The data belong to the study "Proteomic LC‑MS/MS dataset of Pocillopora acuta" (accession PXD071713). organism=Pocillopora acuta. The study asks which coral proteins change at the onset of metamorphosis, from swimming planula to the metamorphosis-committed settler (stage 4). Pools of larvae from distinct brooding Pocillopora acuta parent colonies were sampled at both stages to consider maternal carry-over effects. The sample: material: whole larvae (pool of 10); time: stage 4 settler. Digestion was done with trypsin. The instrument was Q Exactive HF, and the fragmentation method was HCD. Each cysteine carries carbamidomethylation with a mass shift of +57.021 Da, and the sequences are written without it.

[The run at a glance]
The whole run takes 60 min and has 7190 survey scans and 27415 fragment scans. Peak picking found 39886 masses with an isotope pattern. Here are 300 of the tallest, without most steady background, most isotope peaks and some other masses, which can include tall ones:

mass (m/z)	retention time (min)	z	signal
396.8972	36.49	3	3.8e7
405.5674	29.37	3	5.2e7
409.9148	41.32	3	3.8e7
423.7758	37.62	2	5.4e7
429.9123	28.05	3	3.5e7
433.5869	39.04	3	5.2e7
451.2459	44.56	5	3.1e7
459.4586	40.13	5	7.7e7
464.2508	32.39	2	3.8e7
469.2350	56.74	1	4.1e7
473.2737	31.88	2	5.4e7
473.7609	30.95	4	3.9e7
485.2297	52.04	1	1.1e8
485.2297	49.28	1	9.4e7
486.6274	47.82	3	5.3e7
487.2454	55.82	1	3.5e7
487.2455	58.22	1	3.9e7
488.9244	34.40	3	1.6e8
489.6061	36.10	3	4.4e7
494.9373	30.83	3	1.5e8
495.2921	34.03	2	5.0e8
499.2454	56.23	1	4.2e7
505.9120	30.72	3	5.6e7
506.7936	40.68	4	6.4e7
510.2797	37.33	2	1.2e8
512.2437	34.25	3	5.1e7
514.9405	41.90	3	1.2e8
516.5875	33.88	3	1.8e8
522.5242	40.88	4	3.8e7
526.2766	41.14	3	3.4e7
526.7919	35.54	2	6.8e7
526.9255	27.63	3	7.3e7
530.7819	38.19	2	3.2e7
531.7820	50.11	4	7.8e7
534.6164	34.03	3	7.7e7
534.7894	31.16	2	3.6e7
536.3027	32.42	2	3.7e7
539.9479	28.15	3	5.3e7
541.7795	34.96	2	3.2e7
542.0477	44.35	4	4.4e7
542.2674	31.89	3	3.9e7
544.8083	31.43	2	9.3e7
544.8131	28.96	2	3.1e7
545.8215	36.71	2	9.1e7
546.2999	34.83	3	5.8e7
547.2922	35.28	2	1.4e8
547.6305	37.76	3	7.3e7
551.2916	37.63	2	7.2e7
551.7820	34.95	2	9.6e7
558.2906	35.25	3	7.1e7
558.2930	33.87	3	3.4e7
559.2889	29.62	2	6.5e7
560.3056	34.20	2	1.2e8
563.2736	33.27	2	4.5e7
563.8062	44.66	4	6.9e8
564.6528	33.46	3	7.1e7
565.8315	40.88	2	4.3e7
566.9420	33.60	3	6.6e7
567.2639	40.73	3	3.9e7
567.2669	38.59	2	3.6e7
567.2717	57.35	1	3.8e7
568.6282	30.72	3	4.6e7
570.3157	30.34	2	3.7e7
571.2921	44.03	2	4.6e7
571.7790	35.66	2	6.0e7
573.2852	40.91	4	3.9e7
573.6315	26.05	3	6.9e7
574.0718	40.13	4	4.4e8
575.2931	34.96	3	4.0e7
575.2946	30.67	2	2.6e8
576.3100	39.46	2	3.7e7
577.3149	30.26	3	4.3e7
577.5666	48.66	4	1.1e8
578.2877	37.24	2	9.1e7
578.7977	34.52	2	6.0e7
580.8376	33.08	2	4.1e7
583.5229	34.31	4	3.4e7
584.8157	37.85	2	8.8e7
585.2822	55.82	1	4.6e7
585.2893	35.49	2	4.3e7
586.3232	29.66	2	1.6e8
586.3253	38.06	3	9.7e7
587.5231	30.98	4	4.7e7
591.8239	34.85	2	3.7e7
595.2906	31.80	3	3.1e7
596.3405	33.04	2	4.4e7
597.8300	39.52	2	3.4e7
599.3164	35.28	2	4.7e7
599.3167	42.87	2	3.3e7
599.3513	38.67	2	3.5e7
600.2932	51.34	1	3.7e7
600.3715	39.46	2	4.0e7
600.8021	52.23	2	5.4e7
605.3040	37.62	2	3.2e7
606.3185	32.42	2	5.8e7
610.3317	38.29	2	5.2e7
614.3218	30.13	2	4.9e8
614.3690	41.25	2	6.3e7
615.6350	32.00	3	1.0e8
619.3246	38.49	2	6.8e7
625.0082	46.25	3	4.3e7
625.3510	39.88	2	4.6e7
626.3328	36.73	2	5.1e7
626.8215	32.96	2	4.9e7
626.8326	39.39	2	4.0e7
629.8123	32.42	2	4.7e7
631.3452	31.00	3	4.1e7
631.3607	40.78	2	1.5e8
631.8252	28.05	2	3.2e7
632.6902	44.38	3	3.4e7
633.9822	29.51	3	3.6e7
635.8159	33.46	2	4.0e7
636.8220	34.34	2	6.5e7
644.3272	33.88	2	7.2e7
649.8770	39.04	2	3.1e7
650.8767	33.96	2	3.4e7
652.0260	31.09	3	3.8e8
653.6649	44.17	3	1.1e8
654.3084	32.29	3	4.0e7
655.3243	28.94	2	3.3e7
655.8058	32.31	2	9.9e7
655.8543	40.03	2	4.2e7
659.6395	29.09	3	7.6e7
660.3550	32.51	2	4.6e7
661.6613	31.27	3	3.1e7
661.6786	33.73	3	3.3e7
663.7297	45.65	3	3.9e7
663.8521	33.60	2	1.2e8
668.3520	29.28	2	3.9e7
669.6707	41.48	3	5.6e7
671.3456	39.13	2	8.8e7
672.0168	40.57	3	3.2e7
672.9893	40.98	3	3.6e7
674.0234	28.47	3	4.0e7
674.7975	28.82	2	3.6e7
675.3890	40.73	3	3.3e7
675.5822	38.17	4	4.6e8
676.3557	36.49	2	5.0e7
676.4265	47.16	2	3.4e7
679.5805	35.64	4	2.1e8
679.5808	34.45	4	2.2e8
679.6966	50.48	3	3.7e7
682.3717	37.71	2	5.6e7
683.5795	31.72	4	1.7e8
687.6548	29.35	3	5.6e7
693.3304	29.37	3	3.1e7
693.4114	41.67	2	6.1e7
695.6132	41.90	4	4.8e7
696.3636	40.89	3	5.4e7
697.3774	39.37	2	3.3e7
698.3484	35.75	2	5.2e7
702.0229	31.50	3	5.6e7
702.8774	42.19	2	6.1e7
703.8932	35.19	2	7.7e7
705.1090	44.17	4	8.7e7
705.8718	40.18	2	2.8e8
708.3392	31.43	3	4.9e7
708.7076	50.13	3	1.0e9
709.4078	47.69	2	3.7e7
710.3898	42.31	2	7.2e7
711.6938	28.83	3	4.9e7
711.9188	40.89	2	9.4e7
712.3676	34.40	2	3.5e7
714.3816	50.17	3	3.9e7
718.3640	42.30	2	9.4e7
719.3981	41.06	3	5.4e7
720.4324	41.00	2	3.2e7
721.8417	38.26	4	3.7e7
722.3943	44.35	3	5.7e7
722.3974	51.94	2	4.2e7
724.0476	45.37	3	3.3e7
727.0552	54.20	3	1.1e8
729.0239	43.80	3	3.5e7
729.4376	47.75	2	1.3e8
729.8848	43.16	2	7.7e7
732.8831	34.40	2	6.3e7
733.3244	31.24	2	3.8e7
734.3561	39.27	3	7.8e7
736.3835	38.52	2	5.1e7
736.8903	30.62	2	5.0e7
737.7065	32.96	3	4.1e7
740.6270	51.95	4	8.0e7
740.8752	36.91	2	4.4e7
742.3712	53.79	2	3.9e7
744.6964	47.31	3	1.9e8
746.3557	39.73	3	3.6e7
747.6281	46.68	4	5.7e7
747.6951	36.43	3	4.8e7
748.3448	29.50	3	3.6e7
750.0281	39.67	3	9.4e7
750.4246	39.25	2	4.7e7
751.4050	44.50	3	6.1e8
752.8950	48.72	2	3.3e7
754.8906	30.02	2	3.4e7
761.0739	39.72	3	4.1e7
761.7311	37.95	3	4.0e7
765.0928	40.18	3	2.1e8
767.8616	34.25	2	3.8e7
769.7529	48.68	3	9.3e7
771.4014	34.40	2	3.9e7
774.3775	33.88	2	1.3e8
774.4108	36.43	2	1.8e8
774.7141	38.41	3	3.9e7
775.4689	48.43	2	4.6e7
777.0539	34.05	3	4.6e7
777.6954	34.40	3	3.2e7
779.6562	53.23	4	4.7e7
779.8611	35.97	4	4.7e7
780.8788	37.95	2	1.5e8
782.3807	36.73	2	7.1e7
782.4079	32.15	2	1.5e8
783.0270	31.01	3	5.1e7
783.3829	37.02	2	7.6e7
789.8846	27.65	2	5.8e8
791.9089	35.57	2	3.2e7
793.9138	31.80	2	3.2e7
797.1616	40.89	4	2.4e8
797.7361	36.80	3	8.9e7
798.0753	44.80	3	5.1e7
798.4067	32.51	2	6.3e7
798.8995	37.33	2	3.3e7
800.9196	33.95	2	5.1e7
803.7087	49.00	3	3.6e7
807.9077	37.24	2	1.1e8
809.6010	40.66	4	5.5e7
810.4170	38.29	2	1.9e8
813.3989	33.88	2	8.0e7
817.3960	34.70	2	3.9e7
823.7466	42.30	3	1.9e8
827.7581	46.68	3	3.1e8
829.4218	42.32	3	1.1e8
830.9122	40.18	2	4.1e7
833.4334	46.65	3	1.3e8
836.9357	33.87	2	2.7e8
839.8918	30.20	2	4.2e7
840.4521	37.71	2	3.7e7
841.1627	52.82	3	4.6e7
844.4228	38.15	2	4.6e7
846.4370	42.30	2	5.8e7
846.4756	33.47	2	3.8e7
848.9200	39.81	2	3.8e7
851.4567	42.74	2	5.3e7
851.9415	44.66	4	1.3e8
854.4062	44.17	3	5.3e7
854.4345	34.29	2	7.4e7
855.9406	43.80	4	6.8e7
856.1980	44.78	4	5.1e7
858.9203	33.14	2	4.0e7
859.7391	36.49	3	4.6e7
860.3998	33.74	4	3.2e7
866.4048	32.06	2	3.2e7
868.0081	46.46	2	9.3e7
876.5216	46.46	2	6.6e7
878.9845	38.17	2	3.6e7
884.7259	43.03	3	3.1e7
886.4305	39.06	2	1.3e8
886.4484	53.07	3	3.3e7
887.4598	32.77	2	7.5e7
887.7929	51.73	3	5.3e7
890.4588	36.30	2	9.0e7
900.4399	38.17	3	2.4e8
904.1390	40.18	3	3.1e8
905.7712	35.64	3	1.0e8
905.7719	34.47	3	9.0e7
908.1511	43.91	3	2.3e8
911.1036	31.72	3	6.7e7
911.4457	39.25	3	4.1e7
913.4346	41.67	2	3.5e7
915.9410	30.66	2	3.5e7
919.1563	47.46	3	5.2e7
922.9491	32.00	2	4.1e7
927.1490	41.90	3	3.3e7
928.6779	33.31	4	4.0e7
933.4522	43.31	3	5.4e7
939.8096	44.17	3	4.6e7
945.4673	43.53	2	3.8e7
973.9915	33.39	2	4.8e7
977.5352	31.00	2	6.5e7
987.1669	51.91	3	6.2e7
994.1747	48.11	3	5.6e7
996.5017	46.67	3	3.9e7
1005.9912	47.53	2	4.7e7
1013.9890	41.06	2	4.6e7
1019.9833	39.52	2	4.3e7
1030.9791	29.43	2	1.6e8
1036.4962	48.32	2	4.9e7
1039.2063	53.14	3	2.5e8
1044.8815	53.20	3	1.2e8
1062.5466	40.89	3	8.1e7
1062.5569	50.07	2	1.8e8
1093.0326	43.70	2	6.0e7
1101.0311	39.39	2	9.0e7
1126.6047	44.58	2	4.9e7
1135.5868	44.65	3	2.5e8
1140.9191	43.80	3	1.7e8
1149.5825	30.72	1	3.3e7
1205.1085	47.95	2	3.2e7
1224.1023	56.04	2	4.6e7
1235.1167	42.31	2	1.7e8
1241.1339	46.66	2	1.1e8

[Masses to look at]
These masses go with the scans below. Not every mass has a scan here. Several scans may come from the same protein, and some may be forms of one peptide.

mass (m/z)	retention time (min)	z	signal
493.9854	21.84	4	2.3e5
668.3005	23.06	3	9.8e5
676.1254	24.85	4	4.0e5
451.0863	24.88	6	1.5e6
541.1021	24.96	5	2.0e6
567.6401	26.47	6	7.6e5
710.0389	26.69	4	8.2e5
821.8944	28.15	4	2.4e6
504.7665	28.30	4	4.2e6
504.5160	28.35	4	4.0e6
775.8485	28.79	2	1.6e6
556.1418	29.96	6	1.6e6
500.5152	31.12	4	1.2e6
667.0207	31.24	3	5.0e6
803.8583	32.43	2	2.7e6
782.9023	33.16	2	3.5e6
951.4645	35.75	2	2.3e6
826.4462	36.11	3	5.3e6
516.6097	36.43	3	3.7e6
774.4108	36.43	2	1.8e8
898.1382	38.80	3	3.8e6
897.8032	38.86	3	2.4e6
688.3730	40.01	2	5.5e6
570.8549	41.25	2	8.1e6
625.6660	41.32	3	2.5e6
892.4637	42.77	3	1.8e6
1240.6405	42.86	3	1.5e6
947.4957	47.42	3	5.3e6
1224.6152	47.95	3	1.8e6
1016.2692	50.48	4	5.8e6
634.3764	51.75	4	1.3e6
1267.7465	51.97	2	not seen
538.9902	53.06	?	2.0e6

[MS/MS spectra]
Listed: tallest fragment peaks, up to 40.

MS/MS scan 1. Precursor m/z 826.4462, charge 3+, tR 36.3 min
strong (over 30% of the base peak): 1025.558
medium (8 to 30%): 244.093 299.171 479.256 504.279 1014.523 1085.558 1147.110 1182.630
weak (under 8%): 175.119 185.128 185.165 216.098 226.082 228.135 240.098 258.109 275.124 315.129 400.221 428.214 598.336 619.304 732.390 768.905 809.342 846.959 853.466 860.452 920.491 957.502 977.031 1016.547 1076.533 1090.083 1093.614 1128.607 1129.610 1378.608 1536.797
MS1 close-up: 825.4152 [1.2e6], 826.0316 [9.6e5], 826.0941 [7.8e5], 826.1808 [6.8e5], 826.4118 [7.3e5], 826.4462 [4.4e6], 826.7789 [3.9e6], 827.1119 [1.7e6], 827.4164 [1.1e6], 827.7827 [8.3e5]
Best match: IANEPLFRPPSGIAGPQLDTVER 99%
Fragment matches: 1025.558 y19++ | 299.171 b3 | 1147.110 y21++ | 1014.523 y9 | 504.279 y4 | 244.093 int(NE) | 1085.558 y10 | 479.256 y8++ | 1182.630 y22++ | 1090.083 y20++ | 175.119 y1 | 185.128 b2 | 957.502 y8 | 920.491 y17++ | 428.214 b4 | 732.390 y6 | 216.098 int(NE-CO) | 226.082 int(NE-H2O) | 619.304 y5 | 977.031 y18++ | 846.959 y16++ | 1536.797 y15 | 768.905 y15++ | 860.452 y7 | 1016.547 y19-H2O++ | 315.129 int(ANE) | 400.221 a4

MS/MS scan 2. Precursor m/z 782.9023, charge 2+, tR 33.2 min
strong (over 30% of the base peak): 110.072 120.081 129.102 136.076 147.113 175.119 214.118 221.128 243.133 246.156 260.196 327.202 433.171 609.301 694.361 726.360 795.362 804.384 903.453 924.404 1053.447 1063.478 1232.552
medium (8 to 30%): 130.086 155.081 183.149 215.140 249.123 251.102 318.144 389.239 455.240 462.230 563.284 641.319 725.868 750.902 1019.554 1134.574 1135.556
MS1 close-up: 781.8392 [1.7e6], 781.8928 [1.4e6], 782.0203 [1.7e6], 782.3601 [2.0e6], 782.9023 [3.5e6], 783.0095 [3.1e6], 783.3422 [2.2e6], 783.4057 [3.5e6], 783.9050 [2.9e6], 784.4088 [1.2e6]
Best match: IPGYN[+0.9840]SM[+15.9949]SPVIELK 95%
Fragment matches: 129.102 y1-H2O | 726.360 y13++ | 136.076 imm. Y | 147.113 y1 | 260.196 y2 | 433.171 int(PGYN[+0.9840]) | 694.361 y13-CH4SO++ | 1063.478 b10 | 1019.554 y9 | 1134.574 y10 | 750.902 parent-CH4SO++ | 130.086 y1-NH3 | 183.149 a2 | 318.144 int(PGY) | 389.239 y3

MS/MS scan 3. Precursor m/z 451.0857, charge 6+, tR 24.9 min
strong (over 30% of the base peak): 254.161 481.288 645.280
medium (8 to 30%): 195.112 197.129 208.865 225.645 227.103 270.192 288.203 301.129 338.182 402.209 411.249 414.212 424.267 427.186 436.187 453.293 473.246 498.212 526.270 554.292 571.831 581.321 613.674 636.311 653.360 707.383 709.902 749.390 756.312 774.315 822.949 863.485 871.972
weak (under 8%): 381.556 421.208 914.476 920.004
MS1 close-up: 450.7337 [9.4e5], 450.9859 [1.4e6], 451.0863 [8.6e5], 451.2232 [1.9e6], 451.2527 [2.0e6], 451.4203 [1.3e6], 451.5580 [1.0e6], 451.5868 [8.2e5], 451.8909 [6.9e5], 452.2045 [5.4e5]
Best match: RPPVIYHPPPEIYHRPEIVVHR 90%
Fragment matches: 254.161 b2 | 653.360 y10++ | 581.321 y14+++ | 707.383 int(PPVIYH) | 822.949 y13++ | 225.645 b4++ | 571.831 y9++ | 613.674 y15+++ | 709.902 y11++ | 863.485 b7 | 414.212 int(IYH) | 411.249 y3 | 381.556 y9+++ | 920.004 y15++ | 421.208 int(PPPE)
Probably mixed in: RASSAYIHFTTDFRK [z=4] - 402.209 b4 | 473.246 b5 | 636.311 b6 | 749.390 b7 | 914.476 y7

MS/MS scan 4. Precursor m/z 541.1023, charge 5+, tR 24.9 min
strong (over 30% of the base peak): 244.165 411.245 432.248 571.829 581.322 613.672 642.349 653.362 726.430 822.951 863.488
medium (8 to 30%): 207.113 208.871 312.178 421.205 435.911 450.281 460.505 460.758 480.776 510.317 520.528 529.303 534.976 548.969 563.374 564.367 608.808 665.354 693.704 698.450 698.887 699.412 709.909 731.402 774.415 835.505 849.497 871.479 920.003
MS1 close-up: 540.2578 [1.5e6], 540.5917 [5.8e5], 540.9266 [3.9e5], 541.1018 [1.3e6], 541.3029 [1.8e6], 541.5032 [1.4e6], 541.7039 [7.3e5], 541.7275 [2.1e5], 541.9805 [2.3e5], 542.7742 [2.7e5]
Same neutral mass as scan 3, at another charge and at about the same time. The peaks in common include that scan's y3, y9++, y10++, y11++, y13++, y14+++, y15++ and y15+++.
Best match: RPPVIYHPPPEIYHRPEIVVHR 99%
Fragment matches: 863.488 b7 | 653.362 y10++ | 571.829 y9++ | 581.322 y14+++ | 726.430 b6 | 642.349 b11++ | 613.672 y15+++ | 822.951 y13++ | 411.245 y3 | 432.248 b7++ | 871.479 y14++ | 563.374 b5 | 709.909 y11++ | 421.205 int(PPPE) | 693.704 b17+++ | 312.178 y2 | 548.969 y13+++ | 450.281 b4 | 480.776 b8++ | 510.317 y4 | 698.887 b12++ | 849.497 y7 | 920.003 y15++ | 529.303 b9++ | 731.402 b18+++ | 435.911 y10+++ | 774.415 y12++

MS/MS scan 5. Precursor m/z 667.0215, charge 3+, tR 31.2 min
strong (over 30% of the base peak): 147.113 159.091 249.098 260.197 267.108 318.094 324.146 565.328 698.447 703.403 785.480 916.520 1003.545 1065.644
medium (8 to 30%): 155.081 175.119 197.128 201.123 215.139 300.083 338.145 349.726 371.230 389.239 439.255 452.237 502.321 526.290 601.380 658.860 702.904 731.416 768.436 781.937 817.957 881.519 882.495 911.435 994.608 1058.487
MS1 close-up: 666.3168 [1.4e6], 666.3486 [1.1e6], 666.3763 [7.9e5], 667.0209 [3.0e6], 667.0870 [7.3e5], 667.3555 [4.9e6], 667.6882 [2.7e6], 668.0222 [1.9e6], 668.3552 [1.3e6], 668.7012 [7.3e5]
Relative to scan 2, this peptide measures about 434.25 Da heavier. Shared peaks include scan 2's y1, y2 and y3.
Best match: WHKIPGYNSMSPVIELK 99%
Fragment matches: 785.480 y7 | 698.447 y6 | 159.091 imm. W | 324.146 b2 | 1003.545 y9 | 916.520 y8 | 260.197 y2 | 147.113 y1 | 565.328 b4 | 502.321 y4 | 349.726 y6++ | 439.255 int(PVIE) | 197.128 int(PV) | 389.239 y3 | 452.237 b3 | 155.081 int(PG) | 371.230 y3-H2O

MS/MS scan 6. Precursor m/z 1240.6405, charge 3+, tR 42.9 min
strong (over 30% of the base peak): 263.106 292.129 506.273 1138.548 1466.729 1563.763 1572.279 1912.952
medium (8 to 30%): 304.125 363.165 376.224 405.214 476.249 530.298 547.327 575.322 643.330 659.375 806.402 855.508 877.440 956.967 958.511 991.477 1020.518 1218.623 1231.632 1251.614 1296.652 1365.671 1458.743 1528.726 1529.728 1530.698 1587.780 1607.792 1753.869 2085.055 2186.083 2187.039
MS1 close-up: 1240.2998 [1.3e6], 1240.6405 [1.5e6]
Best match: VLYQAPNPGSVGVIHTTAPSSLYNLFNAYHPAYR via the M+2 peak 98%
Fragment matches: 1572.279 y29++ | 506.273 y4 | 1466.729 y27++ | 292.129 int(YQ) | 1912.952 y16 | 1138.548 y9 | 1563.763 y29-NH3++ | 575.322 b5 | 1607.792 y30++ | 363.165 int(YQA) | 991.477 y8 | 643.330 y5 | 476.249 int(LYQA) | 1529.728 y12 M+1 | 405.214 int(LYQ) | 1528.726 y12 | 806.402 y6 | 2186.083 y19 | 877.440 y7 | 1365.671 y11 | 1296.652 y23++ | 2085.055 y18 | 547.327 a5 | 376.224 b3 | 1218.623 y21++ | 1251.614 y10 | 956.967 y16++

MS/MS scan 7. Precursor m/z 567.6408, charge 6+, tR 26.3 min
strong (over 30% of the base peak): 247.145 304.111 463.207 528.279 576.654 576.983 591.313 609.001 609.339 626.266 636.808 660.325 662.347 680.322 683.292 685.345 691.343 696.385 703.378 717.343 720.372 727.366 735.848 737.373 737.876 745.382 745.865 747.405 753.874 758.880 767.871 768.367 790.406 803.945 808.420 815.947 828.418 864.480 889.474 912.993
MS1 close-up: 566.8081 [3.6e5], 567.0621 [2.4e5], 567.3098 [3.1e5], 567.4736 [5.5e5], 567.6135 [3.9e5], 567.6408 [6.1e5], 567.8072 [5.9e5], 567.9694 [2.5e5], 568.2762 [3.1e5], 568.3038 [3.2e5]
Best match: NSIVM[+15.9949]HRPPIIYHPPPEIYHRPDIVVHR via the M+2 peak 35%
Fragment matches: 609.339 y15+++ M+1 | 815.947 y13++ | 680.322 b6-H2O | 609.001 y15+++ | 576.983 y14+++ M+1 | 247.145 y4-NH3++ | 912.993 y15++ | 864.480 y14++ | 703.378 b18+++ | 576.654 y14+++

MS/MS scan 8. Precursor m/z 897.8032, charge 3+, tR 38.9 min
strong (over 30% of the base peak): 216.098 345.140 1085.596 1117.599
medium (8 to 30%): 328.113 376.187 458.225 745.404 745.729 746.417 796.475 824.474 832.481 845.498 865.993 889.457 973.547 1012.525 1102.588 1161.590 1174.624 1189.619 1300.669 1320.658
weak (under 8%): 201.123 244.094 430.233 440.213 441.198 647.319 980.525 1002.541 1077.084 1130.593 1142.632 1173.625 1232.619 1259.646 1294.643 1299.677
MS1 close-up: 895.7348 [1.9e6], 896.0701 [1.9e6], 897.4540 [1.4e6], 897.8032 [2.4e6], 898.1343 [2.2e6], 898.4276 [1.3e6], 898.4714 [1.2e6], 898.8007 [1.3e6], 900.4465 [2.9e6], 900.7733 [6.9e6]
Best match: TNEIPLNDM[+15.9949]PSMRPAVLPLPSINR 70% or TNEIPLNDMPSM[+15.9949]RPAVLPLPSINR 15%
Fragment matches for the leading candidate: 1085.596 y20-CH4SO++ | 1117.599 y20++ | 345.140 b3 | 216.098 b2 | 1012.525 y18++ | 328.113 b3-NH3 | 458.225 b4 | 796.475 y7 | 824.474 y15++ | 430.233 a4 | 980.525 y18-CH4SO++ | 244.094 int(NE) | 441.198 b4-NH3 | 201.123 int(SI) | 440.213 b4-H2O

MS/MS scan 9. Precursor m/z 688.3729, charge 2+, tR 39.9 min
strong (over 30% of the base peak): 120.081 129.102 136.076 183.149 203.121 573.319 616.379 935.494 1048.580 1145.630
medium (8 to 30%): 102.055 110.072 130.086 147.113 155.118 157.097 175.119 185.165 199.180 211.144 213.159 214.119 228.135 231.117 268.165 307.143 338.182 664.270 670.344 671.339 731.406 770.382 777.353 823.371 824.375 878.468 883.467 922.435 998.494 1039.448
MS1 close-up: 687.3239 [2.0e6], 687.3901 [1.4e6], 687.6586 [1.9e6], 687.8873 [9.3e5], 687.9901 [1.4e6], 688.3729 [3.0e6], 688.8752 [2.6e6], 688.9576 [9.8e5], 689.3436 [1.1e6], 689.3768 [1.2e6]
Best match: VMPLGFDGTGIIR 99%
Fragment matches: 935.494 y9 | 120.081 imm. F | 183.149 int(PL-CO) | 1145.630 y11 | 573.319 y11++ | 616.379 y6 | 203.121 a2 | 1048.580 y10 | 211.144 int(PL) | 731.406 y7 | 175.119 y1 | 878.468 y8 | 268.165 int(PLG) | 231.117 b2
Probably mixed in: GNFKDFNVVDFLGNGECK [z=3] - 147.113 y1 | 307.143 y2 | 664.270 y6 | 777.353 y7 | 823.371 b7 | 1039.448 y9

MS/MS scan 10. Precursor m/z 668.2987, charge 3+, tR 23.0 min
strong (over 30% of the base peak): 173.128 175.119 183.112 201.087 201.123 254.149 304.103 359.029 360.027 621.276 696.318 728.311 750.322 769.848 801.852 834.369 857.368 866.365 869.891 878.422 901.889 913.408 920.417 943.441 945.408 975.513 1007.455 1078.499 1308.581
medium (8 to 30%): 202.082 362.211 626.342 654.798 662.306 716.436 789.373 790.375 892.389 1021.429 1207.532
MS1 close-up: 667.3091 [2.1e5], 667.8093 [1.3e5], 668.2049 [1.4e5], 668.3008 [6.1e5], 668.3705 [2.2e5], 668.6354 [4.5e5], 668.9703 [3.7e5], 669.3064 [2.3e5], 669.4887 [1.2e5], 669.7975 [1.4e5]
Best match: LSAEFM[+15.9949]TEAEKETETDR 99%
Fragment matches: 945.408 y16++ | 801.852 y13++ | 869.891 y15-CH4SO++ | 901.889 y15++ | 175.119 y1 | 173.128 a2 | 913.408 y16-CH4SO++ | 1078.499 y9 | 769.848 y13-CH4SO++ | 201.123 b2 | 866.365 y14++ | 1308.581 y11 | 1007.455 y8 | 183.112 b2-H2O | 728.311 y12++ | 254.149 b3-H2O | 750.322 y6 | 696.318 y12-CH4SO++ | 834.369 y14-CH4SO++ | 878.422 y7 | 621.276 y5 | 857.368 b15++ | 201.087 int(AE) | 1207.532 y10 | 654.798 y11++ | 662.306 parent-H2O+++

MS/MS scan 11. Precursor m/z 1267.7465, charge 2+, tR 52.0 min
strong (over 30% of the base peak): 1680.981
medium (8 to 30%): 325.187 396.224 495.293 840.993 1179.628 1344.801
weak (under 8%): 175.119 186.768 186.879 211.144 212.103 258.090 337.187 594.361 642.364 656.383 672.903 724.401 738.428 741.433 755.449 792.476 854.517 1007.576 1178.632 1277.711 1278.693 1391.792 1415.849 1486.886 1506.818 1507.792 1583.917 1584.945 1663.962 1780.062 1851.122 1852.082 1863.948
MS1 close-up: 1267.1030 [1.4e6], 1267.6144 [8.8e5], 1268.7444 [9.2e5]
Best match: VFLPNLAVPPAAPPQVNPLLLTPR 90%
Fragment matches: 1680.981 y16 | 840.993 y16++ | 1344.801 y12 | 396.224 int(PNLA) | 495.293 int(PNLAV) | 325.187 int(LPN) | 755.449 b7 | 792.476 y15++ | 1780.062 y17 | 212.103 int(PN) | 854.517 b8 | 672.903 y12++ | 1583.917 y15 | 1663.962 y16-NH3 | 337.187 int(PPAA) | 1851.122 y18 | 738.428 b7-NH3 | 175.119 y1 | 1415.849 y13 | 1486.886 y14 | 211.144 int(LP)

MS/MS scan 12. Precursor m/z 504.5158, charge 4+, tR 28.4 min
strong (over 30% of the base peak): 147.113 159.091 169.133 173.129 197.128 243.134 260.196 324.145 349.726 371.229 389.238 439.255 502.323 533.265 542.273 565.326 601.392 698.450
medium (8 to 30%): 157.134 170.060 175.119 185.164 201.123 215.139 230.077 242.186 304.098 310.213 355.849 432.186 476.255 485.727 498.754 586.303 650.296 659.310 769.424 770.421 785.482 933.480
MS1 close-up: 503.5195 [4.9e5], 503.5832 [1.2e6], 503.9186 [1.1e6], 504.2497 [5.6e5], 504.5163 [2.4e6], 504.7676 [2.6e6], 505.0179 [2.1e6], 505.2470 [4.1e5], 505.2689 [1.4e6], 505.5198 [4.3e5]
Against scan 5, this peptide measures about 15.99 Da heavier. Shared peaks include scan 5's b4, y1, y2, y3, y4, y6, y6++ and y7.
Best match: WHKIPGYNSM[+15.9949]SPVIELK 99%
Fragment matches: 502.323 y4 | 698.450 y6 | 260.196 y2 | 324.145 b2 | 147.113 y1 | 542.273 b9++ | 159.091 imm. W | 533.265 b9-H2O++ | 601.392 y5 | 169.133 int(PV-CO) | 439.255 int(PVIE) | 243.134 int(IE) | 565.326 b4 | 197.128 int(PV) | 349.726 y6++ | 371.229 y3-H2O | 389.238 y3 | 785.482 y7 | 498.754 b8++ | 432.186 int(PGYN) | 659.310 b11++ | 650.296 b11-H2O++ | 310.213 int(PVI) | 242.186 y2-H2O | 215.139 int(IE-CO)

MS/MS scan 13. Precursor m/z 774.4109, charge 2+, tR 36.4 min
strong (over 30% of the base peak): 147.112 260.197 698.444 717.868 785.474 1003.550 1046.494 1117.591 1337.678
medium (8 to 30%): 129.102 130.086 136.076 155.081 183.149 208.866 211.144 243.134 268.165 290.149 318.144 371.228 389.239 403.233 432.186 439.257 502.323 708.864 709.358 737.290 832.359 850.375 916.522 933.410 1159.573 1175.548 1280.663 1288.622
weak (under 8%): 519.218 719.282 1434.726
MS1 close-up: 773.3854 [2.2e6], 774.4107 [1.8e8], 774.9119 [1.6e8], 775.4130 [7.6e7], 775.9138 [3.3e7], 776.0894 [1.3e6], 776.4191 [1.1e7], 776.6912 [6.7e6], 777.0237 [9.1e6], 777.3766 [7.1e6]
Against scan 5, this peptide measures about 451.24 Da lighter. The peaks in common include scan 5's y1, y2, y3, y4, y6, y7, y8 and y9.
Best match: IPGYNSMSPVIELK 99%
Fragment matches: 717.868 y13++ | 260.197 y2 | 1117.591 y10 | 1046.494 b10 | 698.444 y6 | 1337.678 y12 | 785.474 y7 | 1003.550 y9 | 147.112 y1 | 155.081 int(PG) | 318.144 int(PGY) | 129.102 y1-H2O | 916.522 y8 | 389.239 y3 | 371.228 y3-H2O | 432.186 int(PGYN) | 183.149 a2 | 502.323 y4 | 709.358 y13-NH3++ | 136.076 imm. Y | 130.086 y1-NH3 | 1288.622 b12 | 268.165 b3 | 211.144 b2 | 1280.663 y11 | 850.375 b8 | 439.257 int(PVIE) | 832.359 b8-H2O | 1159.573 b11 | 243.134 int(IE) | 708.864 y13-H2O++ | 519.218 int(PGYNS) | 1434.726 y13

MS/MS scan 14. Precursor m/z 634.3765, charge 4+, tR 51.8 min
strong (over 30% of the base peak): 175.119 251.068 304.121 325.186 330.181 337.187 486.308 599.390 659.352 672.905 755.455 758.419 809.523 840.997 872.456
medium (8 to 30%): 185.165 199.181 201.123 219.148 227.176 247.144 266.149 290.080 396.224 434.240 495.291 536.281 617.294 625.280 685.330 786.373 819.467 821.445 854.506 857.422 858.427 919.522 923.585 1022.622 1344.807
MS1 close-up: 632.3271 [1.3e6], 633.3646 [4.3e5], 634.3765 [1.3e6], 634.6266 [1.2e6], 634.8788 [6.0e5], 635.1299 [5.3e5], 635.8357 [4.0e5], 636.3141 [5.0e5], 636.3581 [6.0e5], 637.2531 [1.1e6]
The same neutral mass as scan 11, at another charge and at about the same time. Recurring here: scan 11's b7, b8, y1, y12, y12++ and y16++.
Best match: VFLPNLAVPPAAPPQVNPLLLTPR 90%
Fragment matches: 809.523 y7 | 672.905 y12++ | 599.390 y5 | 755.455 b7 | 486.308 y4 | 175.119 y1 | 337.187 int(PPAA) | 325.186 int(LPN) | 840.997 y16++ | 536.281 int(PPQVN) | 396.224 int(PNLA) | 923.585 y8 | 495.291 int(PNLAV) | 434.240 int(PPAAP) | 266.149 int(PPA) | 247.144 b2 | 1344.807 y12 | 854.506 b8 | 219.148 a2 | 1022.622 y9

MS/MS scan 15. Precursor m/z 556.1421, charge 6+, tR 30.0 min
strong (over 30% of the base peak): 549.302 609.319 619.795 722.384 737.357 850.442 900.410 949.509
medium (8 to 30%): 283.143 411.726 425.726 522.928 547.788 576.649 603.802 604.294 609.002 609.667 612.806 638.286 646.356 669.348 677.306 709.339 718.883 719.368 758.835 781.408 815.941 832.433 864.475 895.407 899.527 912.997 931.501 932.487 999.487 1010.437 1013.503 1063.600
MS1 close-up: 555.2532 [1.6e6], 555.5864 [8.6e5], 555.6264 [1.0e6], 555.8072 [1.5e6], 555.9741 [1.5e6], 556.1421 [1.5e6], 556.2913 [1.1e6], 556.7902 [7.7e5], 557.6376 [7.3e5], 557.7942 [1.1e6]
Best match: NDIVVSRPPIIYHPPPEIYHRPDIVVHR via the M+3 peak 55%
Fragment matches: 912.997 y15++ | 609.002 y15+++ | 576.649 y14+++ | 864.475 y14++ | 646.356 y10++ | 815.941 y13++

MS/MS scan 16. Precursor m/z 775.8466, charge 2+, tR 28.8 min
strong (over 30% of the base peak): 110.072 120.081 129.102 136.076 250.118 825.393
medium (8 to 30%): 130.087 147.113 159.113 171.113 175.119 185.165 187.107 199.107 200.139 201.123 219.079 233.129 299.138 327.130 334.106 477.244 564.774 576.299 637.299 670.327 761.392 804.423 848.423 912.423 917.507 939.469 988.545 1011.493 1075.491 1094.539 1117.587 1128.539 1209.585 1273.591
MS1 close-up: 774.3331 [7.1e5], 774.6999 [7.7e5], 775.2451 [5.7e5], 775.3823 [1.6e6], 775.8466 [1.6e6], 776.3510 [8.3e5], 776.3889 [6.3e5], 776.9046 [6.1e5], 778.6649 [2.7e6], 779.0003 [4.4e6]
Best match: NYPTYSPFATM[+15.9949]SR 90%
Fragment matches: 136.076 imm. Y | 250.118 a2 | 825.393 y7 | 120.081 imm. F | 761.392 y7-CH4SO | 912.423 y8 | 175.119 y1 | 1209.585 y11-CH4SO | 1273.591 y11 | 1075.491 y9 | 637.299 y11++ | 848.423 y8-CH4SO | 1011.493 y9-CH4SO
Probably mixed in: M[+15.9949]ADVEAIEVVGGSTR [z=2] - 219.079 b2 | 334.106 b3 | 477.244 y5 | 804.423 y8 | 917.507 y9 | 988.545 y10 | 1117.587 y11

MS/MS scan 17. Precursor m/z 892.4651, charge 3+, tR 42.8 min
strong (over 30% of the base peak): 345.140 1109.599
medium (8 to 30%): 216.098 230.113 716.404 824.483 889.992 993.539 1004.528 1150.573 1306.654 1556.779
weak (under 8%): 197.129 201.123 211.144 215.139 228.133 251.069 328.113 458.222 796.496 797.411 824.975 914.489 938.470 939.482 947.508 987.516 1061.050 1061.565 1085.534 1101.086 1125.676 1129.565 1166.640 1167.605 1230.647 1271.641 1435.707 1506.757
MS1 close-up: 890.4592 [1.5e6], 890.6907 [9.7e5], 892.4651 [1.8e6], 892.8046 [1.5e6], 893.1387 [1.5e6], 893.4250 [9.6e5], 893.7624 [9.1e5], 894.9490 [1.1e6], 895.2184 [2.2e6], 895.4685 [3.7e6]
Best match: TNEIPLNDMPSMRPAVLPLPSINR 90%
Fragment matches: 1109.599 y20++ | 345.140 b3 | 216.098 b2 | 889.992 y16++ | 824.483 y15++ | 1004.528 y18++ | 201.123 int(SI) | 1101.086 y20-NH3++ | 328.113 b3-NH3 | 211.144 int(IP) | 1230.647 y22++ | 228.133 int(LN) | 947.508 y17++ | 458.222 b4

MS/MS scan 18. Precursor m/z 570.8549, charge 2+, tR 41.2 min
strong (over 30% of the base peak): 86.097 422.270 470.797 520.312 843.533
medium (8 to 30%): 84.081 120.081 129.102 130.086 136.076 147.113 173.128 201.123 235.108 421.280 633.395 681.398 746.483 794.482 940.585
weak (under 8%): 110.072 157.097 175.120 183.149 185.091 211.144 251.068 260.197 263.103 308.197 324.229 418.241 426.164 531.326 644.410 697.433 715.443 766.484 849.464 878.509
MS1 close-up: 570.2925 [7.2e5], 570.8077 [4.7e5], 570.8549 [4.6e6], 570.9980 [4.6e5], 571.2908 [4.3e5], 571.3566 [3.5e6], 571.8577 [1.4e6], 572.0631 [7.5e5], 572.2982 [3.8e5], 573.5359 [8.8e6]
Best match: LSPPLLPYLK 99%
Fragment matches: 470.797 y8++ | 86.097 imm. L/I | 422.270 y7++ | 843.533 y7 | 520.312 y4 | 136.076 imm. Y | 147.113 y1 | 129.102 y1-H2O | 940.585 y8 | 173.128 a2 | 681.398 int(PPLLPY) | 421.280 int(PPLL) | 201.123 b2 | 633.395 y5 | 746.483 y6 | 84.081 imm. K-NH3 | 130.086 y1-NH3 | 211.144 int(PL) | 260.197 y2 | 157.097 int(SP-CO) | 183.149 int(PL-CO) | 697.433 int(PLLPYL) | 324.229 int(PLL) | 308.197 int(PPL) | 185.091 int(SP)

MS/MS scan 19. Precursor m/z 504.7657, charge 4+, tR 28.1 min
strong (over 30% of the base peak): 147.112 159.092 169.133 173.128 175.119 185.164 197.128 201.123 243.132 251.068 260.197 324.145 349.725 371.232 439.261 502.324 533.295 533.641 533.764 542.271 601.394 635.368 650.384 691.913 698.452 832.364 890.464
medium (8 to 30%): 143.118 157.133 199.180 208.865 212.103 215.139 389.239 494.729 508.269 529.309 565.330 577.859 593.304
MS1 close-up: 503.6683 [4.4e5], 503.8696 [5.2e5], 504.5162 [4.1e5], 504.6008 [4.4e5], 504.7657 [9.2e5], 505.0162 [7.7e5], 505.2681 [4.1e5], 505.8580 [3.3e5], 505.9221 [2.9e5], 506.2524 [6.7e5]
Best match: WHKIPGYNSM[+15.9949]SPVIELK via the M+1 peak 90% or WHKIP[+15.9949]GYNSMSPVIELK via the M+1 peak 5%
Fragment matches for the leading candidate: 147.112 y1 | 698.452 y6 | 502.324 y4 | 260.197 y2 | 159.092 imm. W | 324.145 b2 | 533.764 b9-NH3++ | 601.394 y5 | 542.271 b9++ | 349.725 y6++ | 371.232 y3-H2O | 565.330 b4 | 389.239 y3

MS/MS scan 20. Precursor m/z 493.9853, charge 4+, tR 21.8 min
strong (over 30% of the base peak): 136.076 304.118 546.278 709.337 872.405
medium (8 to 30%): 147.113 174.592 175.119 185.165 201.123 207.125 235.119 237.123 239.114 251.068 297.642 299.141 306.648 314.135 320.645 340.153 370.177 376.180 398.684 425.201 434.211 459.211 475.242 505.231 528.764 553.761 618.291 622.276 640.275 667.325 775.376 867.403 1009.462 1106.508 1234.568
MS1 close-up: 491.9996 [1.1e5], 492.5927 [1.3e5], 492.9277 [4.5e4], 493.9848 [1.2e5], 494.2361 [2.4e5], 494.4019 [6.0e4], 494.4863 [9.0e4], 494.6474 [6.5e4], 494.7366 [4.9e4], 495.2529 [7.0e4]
Best match: HTHTYVGAPHYYAGGWR 99%
Fragment matches: 136.076 imm. Y | 709.337 y6 | 872.405 y7 | 546.278 y5 | 239.114 b2 | 235.119 int(PH) | 553.761 y9++ | 175.119 y1 | 434.211 b8++ | 475.242 y4 | 459.211 b4-H2O | 425.201 b8-H2O++ | 867.403 b8 | 1009.462 y8 | 505.231 y8++ | 1106.508 y9 | 622.276 b5-H2O | 320.645 b5++ | 667.325 y12++ | 207.125 int(PH-CO) | 370.177 b6++ | 1234.568 y11 | 640.275 b5 | 398.684 b7++

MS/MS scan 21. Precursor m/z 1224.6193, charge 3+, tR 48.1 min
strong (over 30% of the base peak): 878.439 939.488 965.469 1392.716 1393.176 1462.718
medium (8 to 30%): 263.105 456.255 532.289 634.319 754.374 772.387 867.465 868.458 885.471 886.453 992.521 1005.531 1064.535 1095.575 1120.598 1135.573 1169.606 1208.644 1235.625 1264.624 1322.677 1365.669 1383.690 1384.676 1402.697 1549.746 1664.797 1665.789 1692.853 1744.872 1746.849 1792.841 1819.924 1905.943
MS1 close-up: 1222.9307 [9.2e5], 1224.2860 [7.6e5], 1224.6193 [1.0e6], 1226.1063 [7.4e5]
Best match: GAATALESALPPELGASNILQDSPTEAVSPFTQETR via the M+3 peak 80% or GAATALESALPPELGASN[+0.9840]ILQDSPTEAVSPFTQETR via the M+2 peak 10%
Fragment matches for the leading candidate: 965.469 y8 | 878.439 y7 | 1462.718 y13 | 1549.746 y14 | 1135.573 y10 | 772.387 b9 | 1064.535 y9 | 867.465 b10-H2O | 754.374 b9-H2O | 885.471 b10 | 1665.789 y15 M+1 | 1792.841 y16 | 1905.943 y17 | 1664.797 y15 | 634.319 y5 | 1264.624 y11 | 1383.690 y26-H2O++ | 1365.669 y12

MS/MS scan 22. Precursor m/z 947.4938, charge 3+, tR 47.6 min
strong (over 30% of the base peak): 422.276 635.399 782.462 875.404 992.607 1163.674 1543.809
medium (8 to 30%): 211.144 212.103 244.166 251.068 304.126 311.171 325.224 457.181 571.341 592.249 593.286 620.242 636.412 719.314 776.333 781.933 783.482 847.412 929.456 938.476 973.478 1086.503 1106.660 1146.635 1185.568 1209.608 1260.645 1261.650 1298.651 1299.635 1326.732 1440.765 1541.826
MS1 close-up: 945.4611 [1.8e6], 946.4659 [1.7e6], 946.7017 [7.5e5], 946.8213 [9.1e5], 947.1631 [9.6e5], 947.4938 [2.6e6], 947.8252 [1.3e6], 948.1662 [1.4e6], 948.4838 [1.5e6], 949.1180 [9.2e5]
Best match: DFGHYVGVPNVITNYGNPLFGRPPPI 90%
Fragment matches: 875.404 b8 | 719.314 b6 | 1185.568 b11 | 776.333 b7 | 620.242 b5 | 1086.503 b10 | 311.171 int(VPN) | 847.412 a8 | 457.181 b4 | 211.144 y2-H2O | 593.286 b11++ | 1298.651 b12 | 1209.608 b22++ | 592.249 a5

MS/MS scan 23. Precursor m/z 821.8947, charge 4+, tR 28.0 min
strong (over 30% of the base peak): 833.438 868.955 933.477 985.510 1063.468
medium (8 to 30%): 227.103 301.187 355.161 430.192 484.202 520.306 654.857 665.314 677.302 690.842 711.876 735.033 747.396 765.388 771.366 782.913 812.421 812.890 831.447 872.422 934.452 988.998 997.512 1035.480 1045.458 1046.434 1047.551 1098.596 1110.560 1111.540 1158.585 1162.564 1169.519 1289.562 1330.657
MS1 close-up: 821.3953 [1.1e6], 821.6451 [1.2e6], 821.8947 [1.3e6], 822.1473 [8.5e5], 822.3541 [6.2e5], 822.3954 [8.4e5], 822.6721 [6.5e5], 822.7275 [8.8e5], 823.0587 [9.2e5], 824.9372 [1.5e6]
Best match: EIQREDYEPEQEATAANPGDLLQEQRPR via the M+2 peak 90%
Fragment matches: 1063.468 b8 | 833.438 y15++ | 868.955 y16++ | 933.477 y17++ | 747.396 y13++ | 782.913 y14++ | 355.161 int(PEQ) | 1035.480 a8 | 997.512 y18++ | 1045.458 b8-H2O | 771.366 b6 | 227.103 int(EP) | 988.998 y18-NH3++ | 654.857 y11++ | 1289.562 b10 | 484.202 int(EPEQ) | 430.192 int(QEAT) | 1046.434 b8-NH3 | 711.876 y12++ | 1110.560 y20++ | 520.306 y8++

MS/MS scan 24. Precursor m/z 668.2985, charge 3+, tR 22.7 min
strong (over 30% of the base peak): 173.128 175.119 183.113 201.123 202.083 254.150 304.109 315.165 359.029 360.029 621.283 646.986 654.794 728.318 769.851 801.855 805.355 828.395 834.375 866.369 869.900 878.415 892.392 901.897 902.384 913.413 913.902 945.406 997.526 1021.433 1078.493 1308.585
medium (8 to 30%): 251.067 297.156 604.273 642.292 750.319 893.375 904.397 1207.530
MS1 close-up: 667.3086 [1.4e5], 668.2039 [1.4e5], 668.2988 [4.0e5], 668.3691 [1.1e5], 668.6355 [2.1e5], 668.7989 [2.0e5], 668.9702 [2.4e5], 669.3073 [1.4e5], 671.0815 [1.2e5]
Same precursor as scan 10 and at about the same time. The peaks in common include scan 10's y10, y11, y11++, y12++, y13++, y14++, y15++ and y16++.
Best match: LSAEFM[+15.9949]TEAEKETETDR 99%
Fragment matches: 945.406 y16++ | 175.119 y1 | 173.128 a2 | 901.897 y15++ | 801.855 y13++ | 1078.493 y9 | 654.794 y11++ | 201.123 b2 | 769.851 y13-CH4SO++ | 834.375 y14-CH4SO++ | 183.113 b2-H2O | 878.415 y7 | 1308.585 y11 | 728.318 y12++ | 621.283 y5 | 866.369 y14++ | 254.150 b3-H2O | 893.375 y15-NH3++ | 604.273 y10++ | 750.319 y6 | 1207.530 y10

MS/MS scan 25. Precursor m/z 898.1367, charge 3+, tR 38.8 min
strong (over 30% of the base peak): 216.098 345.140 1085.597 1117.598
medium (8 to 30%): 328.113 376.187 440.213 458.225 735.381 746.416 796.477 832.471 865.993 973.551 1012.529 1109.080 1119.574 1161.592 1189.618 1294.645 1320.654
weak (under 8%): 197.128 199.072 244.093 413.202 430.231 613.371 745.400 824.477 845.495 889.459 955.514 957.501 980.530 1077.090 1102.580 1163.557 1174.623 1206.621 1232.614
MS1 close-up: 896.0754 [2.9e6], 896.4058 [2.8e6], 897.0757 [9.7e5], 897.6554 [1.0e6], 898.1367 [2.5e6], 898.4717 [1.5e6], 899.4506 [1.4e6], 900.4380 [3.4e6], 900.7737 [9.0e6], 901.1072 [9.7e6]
Best match: TNEIPLNDMPSM[+15.9949]RPAVLPLPSINR via the M+1 peak 45% or TNEIPLNDM[+15.9949]PSMRPAVLPLPSINR via the M+1 peak 35%
Fragment matches for the leading candidate: 1117.598 y20++ | 1085.597 y20-CH4SO++ | 345.140 b3 | 216.098 b2 | 328.113 b3-NH3 | 458.225 b4 | 1012.529 y18++ | 796.477 y7 | 440.213 b4-H2O | 1109.080 y20-NH3++ | 832.471 y15++ | 430.231 a4 | 199.072 b2-NH3 | 244.093 int(NE) | 955.514 y17++ | 980.530 y18-CH4SO++

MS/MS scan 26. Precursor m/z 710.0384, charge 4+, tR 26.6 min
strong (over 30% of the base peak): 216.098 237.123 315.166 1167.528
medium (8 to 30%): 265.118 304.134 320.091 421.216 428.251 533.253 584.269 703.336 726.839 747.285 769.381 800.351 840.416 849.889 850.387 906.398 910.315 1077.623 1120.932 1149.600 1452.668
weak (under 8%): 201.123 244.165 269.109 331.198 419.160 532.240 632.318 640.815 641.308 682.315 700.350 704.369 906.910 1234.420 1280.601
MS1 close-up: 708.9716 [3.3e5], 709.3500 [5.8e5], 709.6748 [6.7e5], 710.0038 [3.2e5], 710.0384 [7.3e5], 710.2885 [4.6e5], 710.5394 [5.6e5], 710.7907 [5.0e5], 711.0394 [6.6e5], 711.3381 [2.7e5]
Best match: TYYGIPSHVYSGDYGEGCHGAHCSY 60%
Fragment matches: 237.123 a2 | 265.118 b2 | 747.285 y20+++ | 910.315 y16++ | 421.216 int(PSHV) | 1234.420 y11 | 269.109 y2

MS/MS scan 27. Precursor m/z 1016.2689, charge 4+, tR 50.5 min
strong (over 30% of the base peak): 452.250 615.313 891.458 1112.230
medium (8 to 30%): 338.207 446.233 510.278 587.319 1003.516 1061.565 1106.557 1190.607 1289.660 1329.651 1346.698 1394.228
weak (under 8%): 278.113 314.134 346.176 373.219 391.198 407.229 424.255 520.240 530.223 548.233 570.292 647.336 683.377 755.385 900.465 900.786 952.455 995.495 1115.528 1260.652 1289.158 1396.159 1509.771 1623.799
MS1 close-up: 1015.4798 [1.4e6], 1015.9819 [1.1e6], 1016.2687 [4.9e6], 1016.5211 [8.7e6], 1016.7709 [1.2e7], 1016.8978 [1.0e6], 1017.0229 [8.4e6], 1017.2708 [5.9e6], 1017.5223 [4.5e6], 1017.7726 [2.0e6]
Best match: [-17.0265]-QLLNYIPESSFPIGHYTLPTALNYGVEGIPFHHTPR 99%
Fragment matches: 615.313 b5 | 891.458 y7 | 452.250 b4 | 1112.230 y30+++ | 1346.698 y12 | 1061.565 y9 | 1190.607 y10 | 1394.228 y25++ | 338.207 b3 | 587.319 a5 | 446.233 y7++ | 1289.660 y23++ M+1 | 1003.516 y18++ | 510.278 y4 | 373.219 y3 | 424.255 a4 | 1509.771 y13 | 1623.799 y14 | 391.198 int(LNY) | 1289.158 y23++ | 278.113 int(NY) | 1260.652 y22++ | 755.385 y13++ | 647.336 y5 | 314.134 int(PES) | 548.233 int(PESSF)

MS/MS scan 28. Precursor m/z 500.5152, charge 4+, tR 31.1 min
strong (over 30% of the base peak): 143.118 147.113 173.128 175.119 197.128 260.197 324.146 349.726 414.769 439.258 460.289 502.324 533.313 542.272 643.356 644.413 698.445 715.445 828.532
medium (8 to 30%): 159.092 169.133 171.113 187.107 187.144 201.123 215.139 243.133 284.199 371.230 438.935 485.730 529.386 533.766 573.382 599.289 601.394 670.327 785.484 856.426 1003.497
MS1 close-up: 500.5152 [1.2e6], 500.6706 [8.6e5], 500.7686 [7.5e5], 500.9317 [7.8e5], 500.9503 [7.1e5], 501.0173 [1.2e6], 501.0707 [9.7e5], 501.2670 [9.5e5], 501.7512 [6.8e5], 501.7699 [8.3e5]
Same neutral mass as scan 5, in a different charge state and at about the same time. Shared peaks include scan 5's b2, y1, y2, y4, y6, y6++ and y7.
Best match: WHKIPGYNSMSPVIELK 99%
Fragment matches: 698.445 y6 | 502.324 y4 | 542.272 b9++ | 260.197 y2 | 324.146 b2 | 349.726 y6++ | 147.113 y1 | 439.258 int(PVIE) | 601.394 y5 | 371.230 y3-H2O | 159.092 imm. W | 785.484 y7

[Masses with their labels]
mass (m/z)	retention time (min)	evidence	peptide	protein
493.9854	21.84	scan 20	HTHTYVGAPHYYAGGWR	Uncharacterized protein (A0A3M6TUQ3)
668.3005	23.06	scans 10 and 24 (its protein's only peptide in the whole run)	LSAEFM[+15.9949]TEAEKETETDR	HIG1 domain-containing protein (A0A3M6TVS9) (rests on one peptide)
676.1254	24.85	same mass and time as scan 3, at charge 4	RPPVIYHPPPEIYHRPEIVVHR	Uncharacterized protein (A0A3M6TUQ3)
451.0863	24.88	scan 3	RPPVIYHPPPEIYHRPEIVVHR	Uncharacterized protein (A0A3M6TUQ3)
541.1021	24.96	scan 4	RPPVIYHPPPEIYHRPEIVVHR	Uncharacterized protein (A0A3M6TUQ3)
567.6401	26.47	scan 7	NSIVM[+15.9949]HRPPIIYHPPPEIYHRPDIVVHR via the M+2 peak (only a guess)	Uncharacterized protein (A0A3M6TUQ3), if the peptide is right
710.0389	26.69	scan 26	TYYGIPSHVYSGDYGEGCHGAHCSY (uncertain)	Uncharacterized protein (A0A3M6TUQ3), if the peptide is right
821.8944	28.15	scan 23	EIQREDYEPEQEATAANPGDLLQEQRPR via the M+2 peak	Uncharacterized protein (A0A3M6TUQ3)
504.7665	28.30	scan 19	WHKIPGYNSM[+15.9949]SPVIELK via the M+1 peak (site uncertain)	Uncharacterized protein (A0A3M6UTP1)
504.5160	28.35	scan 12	WHKIPGYNSM[+15.9949]SPVIELK	Uncharacterized protein (A0A3M6UTP1)
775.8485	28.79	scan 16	NYPTYSPFATM[+15.9949]SR	Uncharacterized protein (A0A3M6TUQ3)
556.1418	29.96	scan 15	NDIVVSRPPIIYHPPPEIYHRPDIVVHR via the M+3 peak (uncertain)	Uncharacterized protein (A0A3M6TUQ3), if the peptide is right
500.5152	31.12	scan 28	WHKIPGYNSMSPVIELK	Uncharacterized protein (A0A3M6UTP1)
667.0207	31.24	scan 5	WHKIPGYNSMSPVIELK	Uncharacterized protein (A0A3M6UTP1)
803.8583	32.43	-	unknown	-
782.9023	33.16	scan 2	IPGYN[+0.9840]SM[+15.9949]SPVIELK	Uncharacterized protein (A0A3M6UTP1)
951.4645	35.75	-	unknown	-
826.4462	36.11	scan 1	IANEPLFRPPSGIAGPQLDTVER	Uncharacterized protein (A0A3M6TUQ3)
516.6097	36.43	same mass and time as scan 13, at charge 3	IPGYNSMSPVIELK	Uncharacterized protein (A0A3M6UTP1)
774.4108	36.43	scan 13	IPGYNSMSPVIELK	Uncharacterized protein (A0A3M6UTP1)
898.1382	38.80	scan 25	TNEIPLNDMPSM[+15.9949]RPAVLPLPSINR via the M+1 peak (site uncertain)	Uncharacterized protein (A0A3M6TUQ3)
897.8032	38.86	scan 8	TNEIPLNDM[+15.9949]PSMRPAVLPLPSINR (site uncertain)	Uncharacterized protein (A0A3M6TUQ3)
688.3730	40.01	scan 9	VMPLGFDGTGIIR	Uncharacterized protein (A0A3M6TUQ3)
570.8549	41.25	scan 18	LSPPLLPYLK	Uncharacterized protein (A0A3M6TUQ3)
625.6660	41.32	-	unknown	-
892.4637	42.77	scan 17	TNEIPLNDMPSMRPAVLPLPSINR	Uncharacterized protein (A0A3M6TUQ3)
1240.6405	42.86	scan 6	VLYQAPNPGSVGVIHTTAPSSLYNLFNAYHPAYR via the M+2 peak	Uncharacterized protein (A0A3M6TUQ3)
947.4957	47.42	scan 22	DFGHYVGVPNVITNYGNPLFGRPPPI	Uncharacterized protein (A0A3M6TUQ3)
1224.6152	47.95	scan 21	GAATALESALPPELGASNILQDSPTEAVSPFTQETR via the M+3 peak (uncertain)	a variant or close relative of Uncharacterized protein (A0A3M6TUQ3)
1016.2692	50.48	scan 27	[-17.0265]-QLLNYIPESSFPIGHYTLPTALNYGVEGIPFHHTPR	Uncharacterized protein (A0A3M6TUQ3)
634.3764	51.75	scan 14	VFLPNLAVPPAAPPQVNPLLLTPR	Uncharacterized protein (A0A3M6TUQ3)
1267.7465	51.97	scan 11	VFLPNLAVPPAAPPQVNPLLLTPR	Uncharacterized protein (A0A3M6TUQ3)
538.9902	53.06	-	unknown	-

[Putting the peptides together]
- Scans 1, 3, 4, 6, 8, 9, 11, 14, 16, 17, 18, 20, 21, 22, 23, 25 and 27: 13 peptides of Uncharacterized protein (pdam_00011478, A0A3M6TUQ3, Pocillopora damicornis) or of its close relatives. Scans 7, 15 and 26 may belong here too.
- Scans 2, 5, 12, 13, 19 and 28: 2 peptides of Uncharacterized protein (pdam_00006171, A0A3M6UTP1, Pocillopora damicornis). These scans cover residues 118-134 of its 314 residues.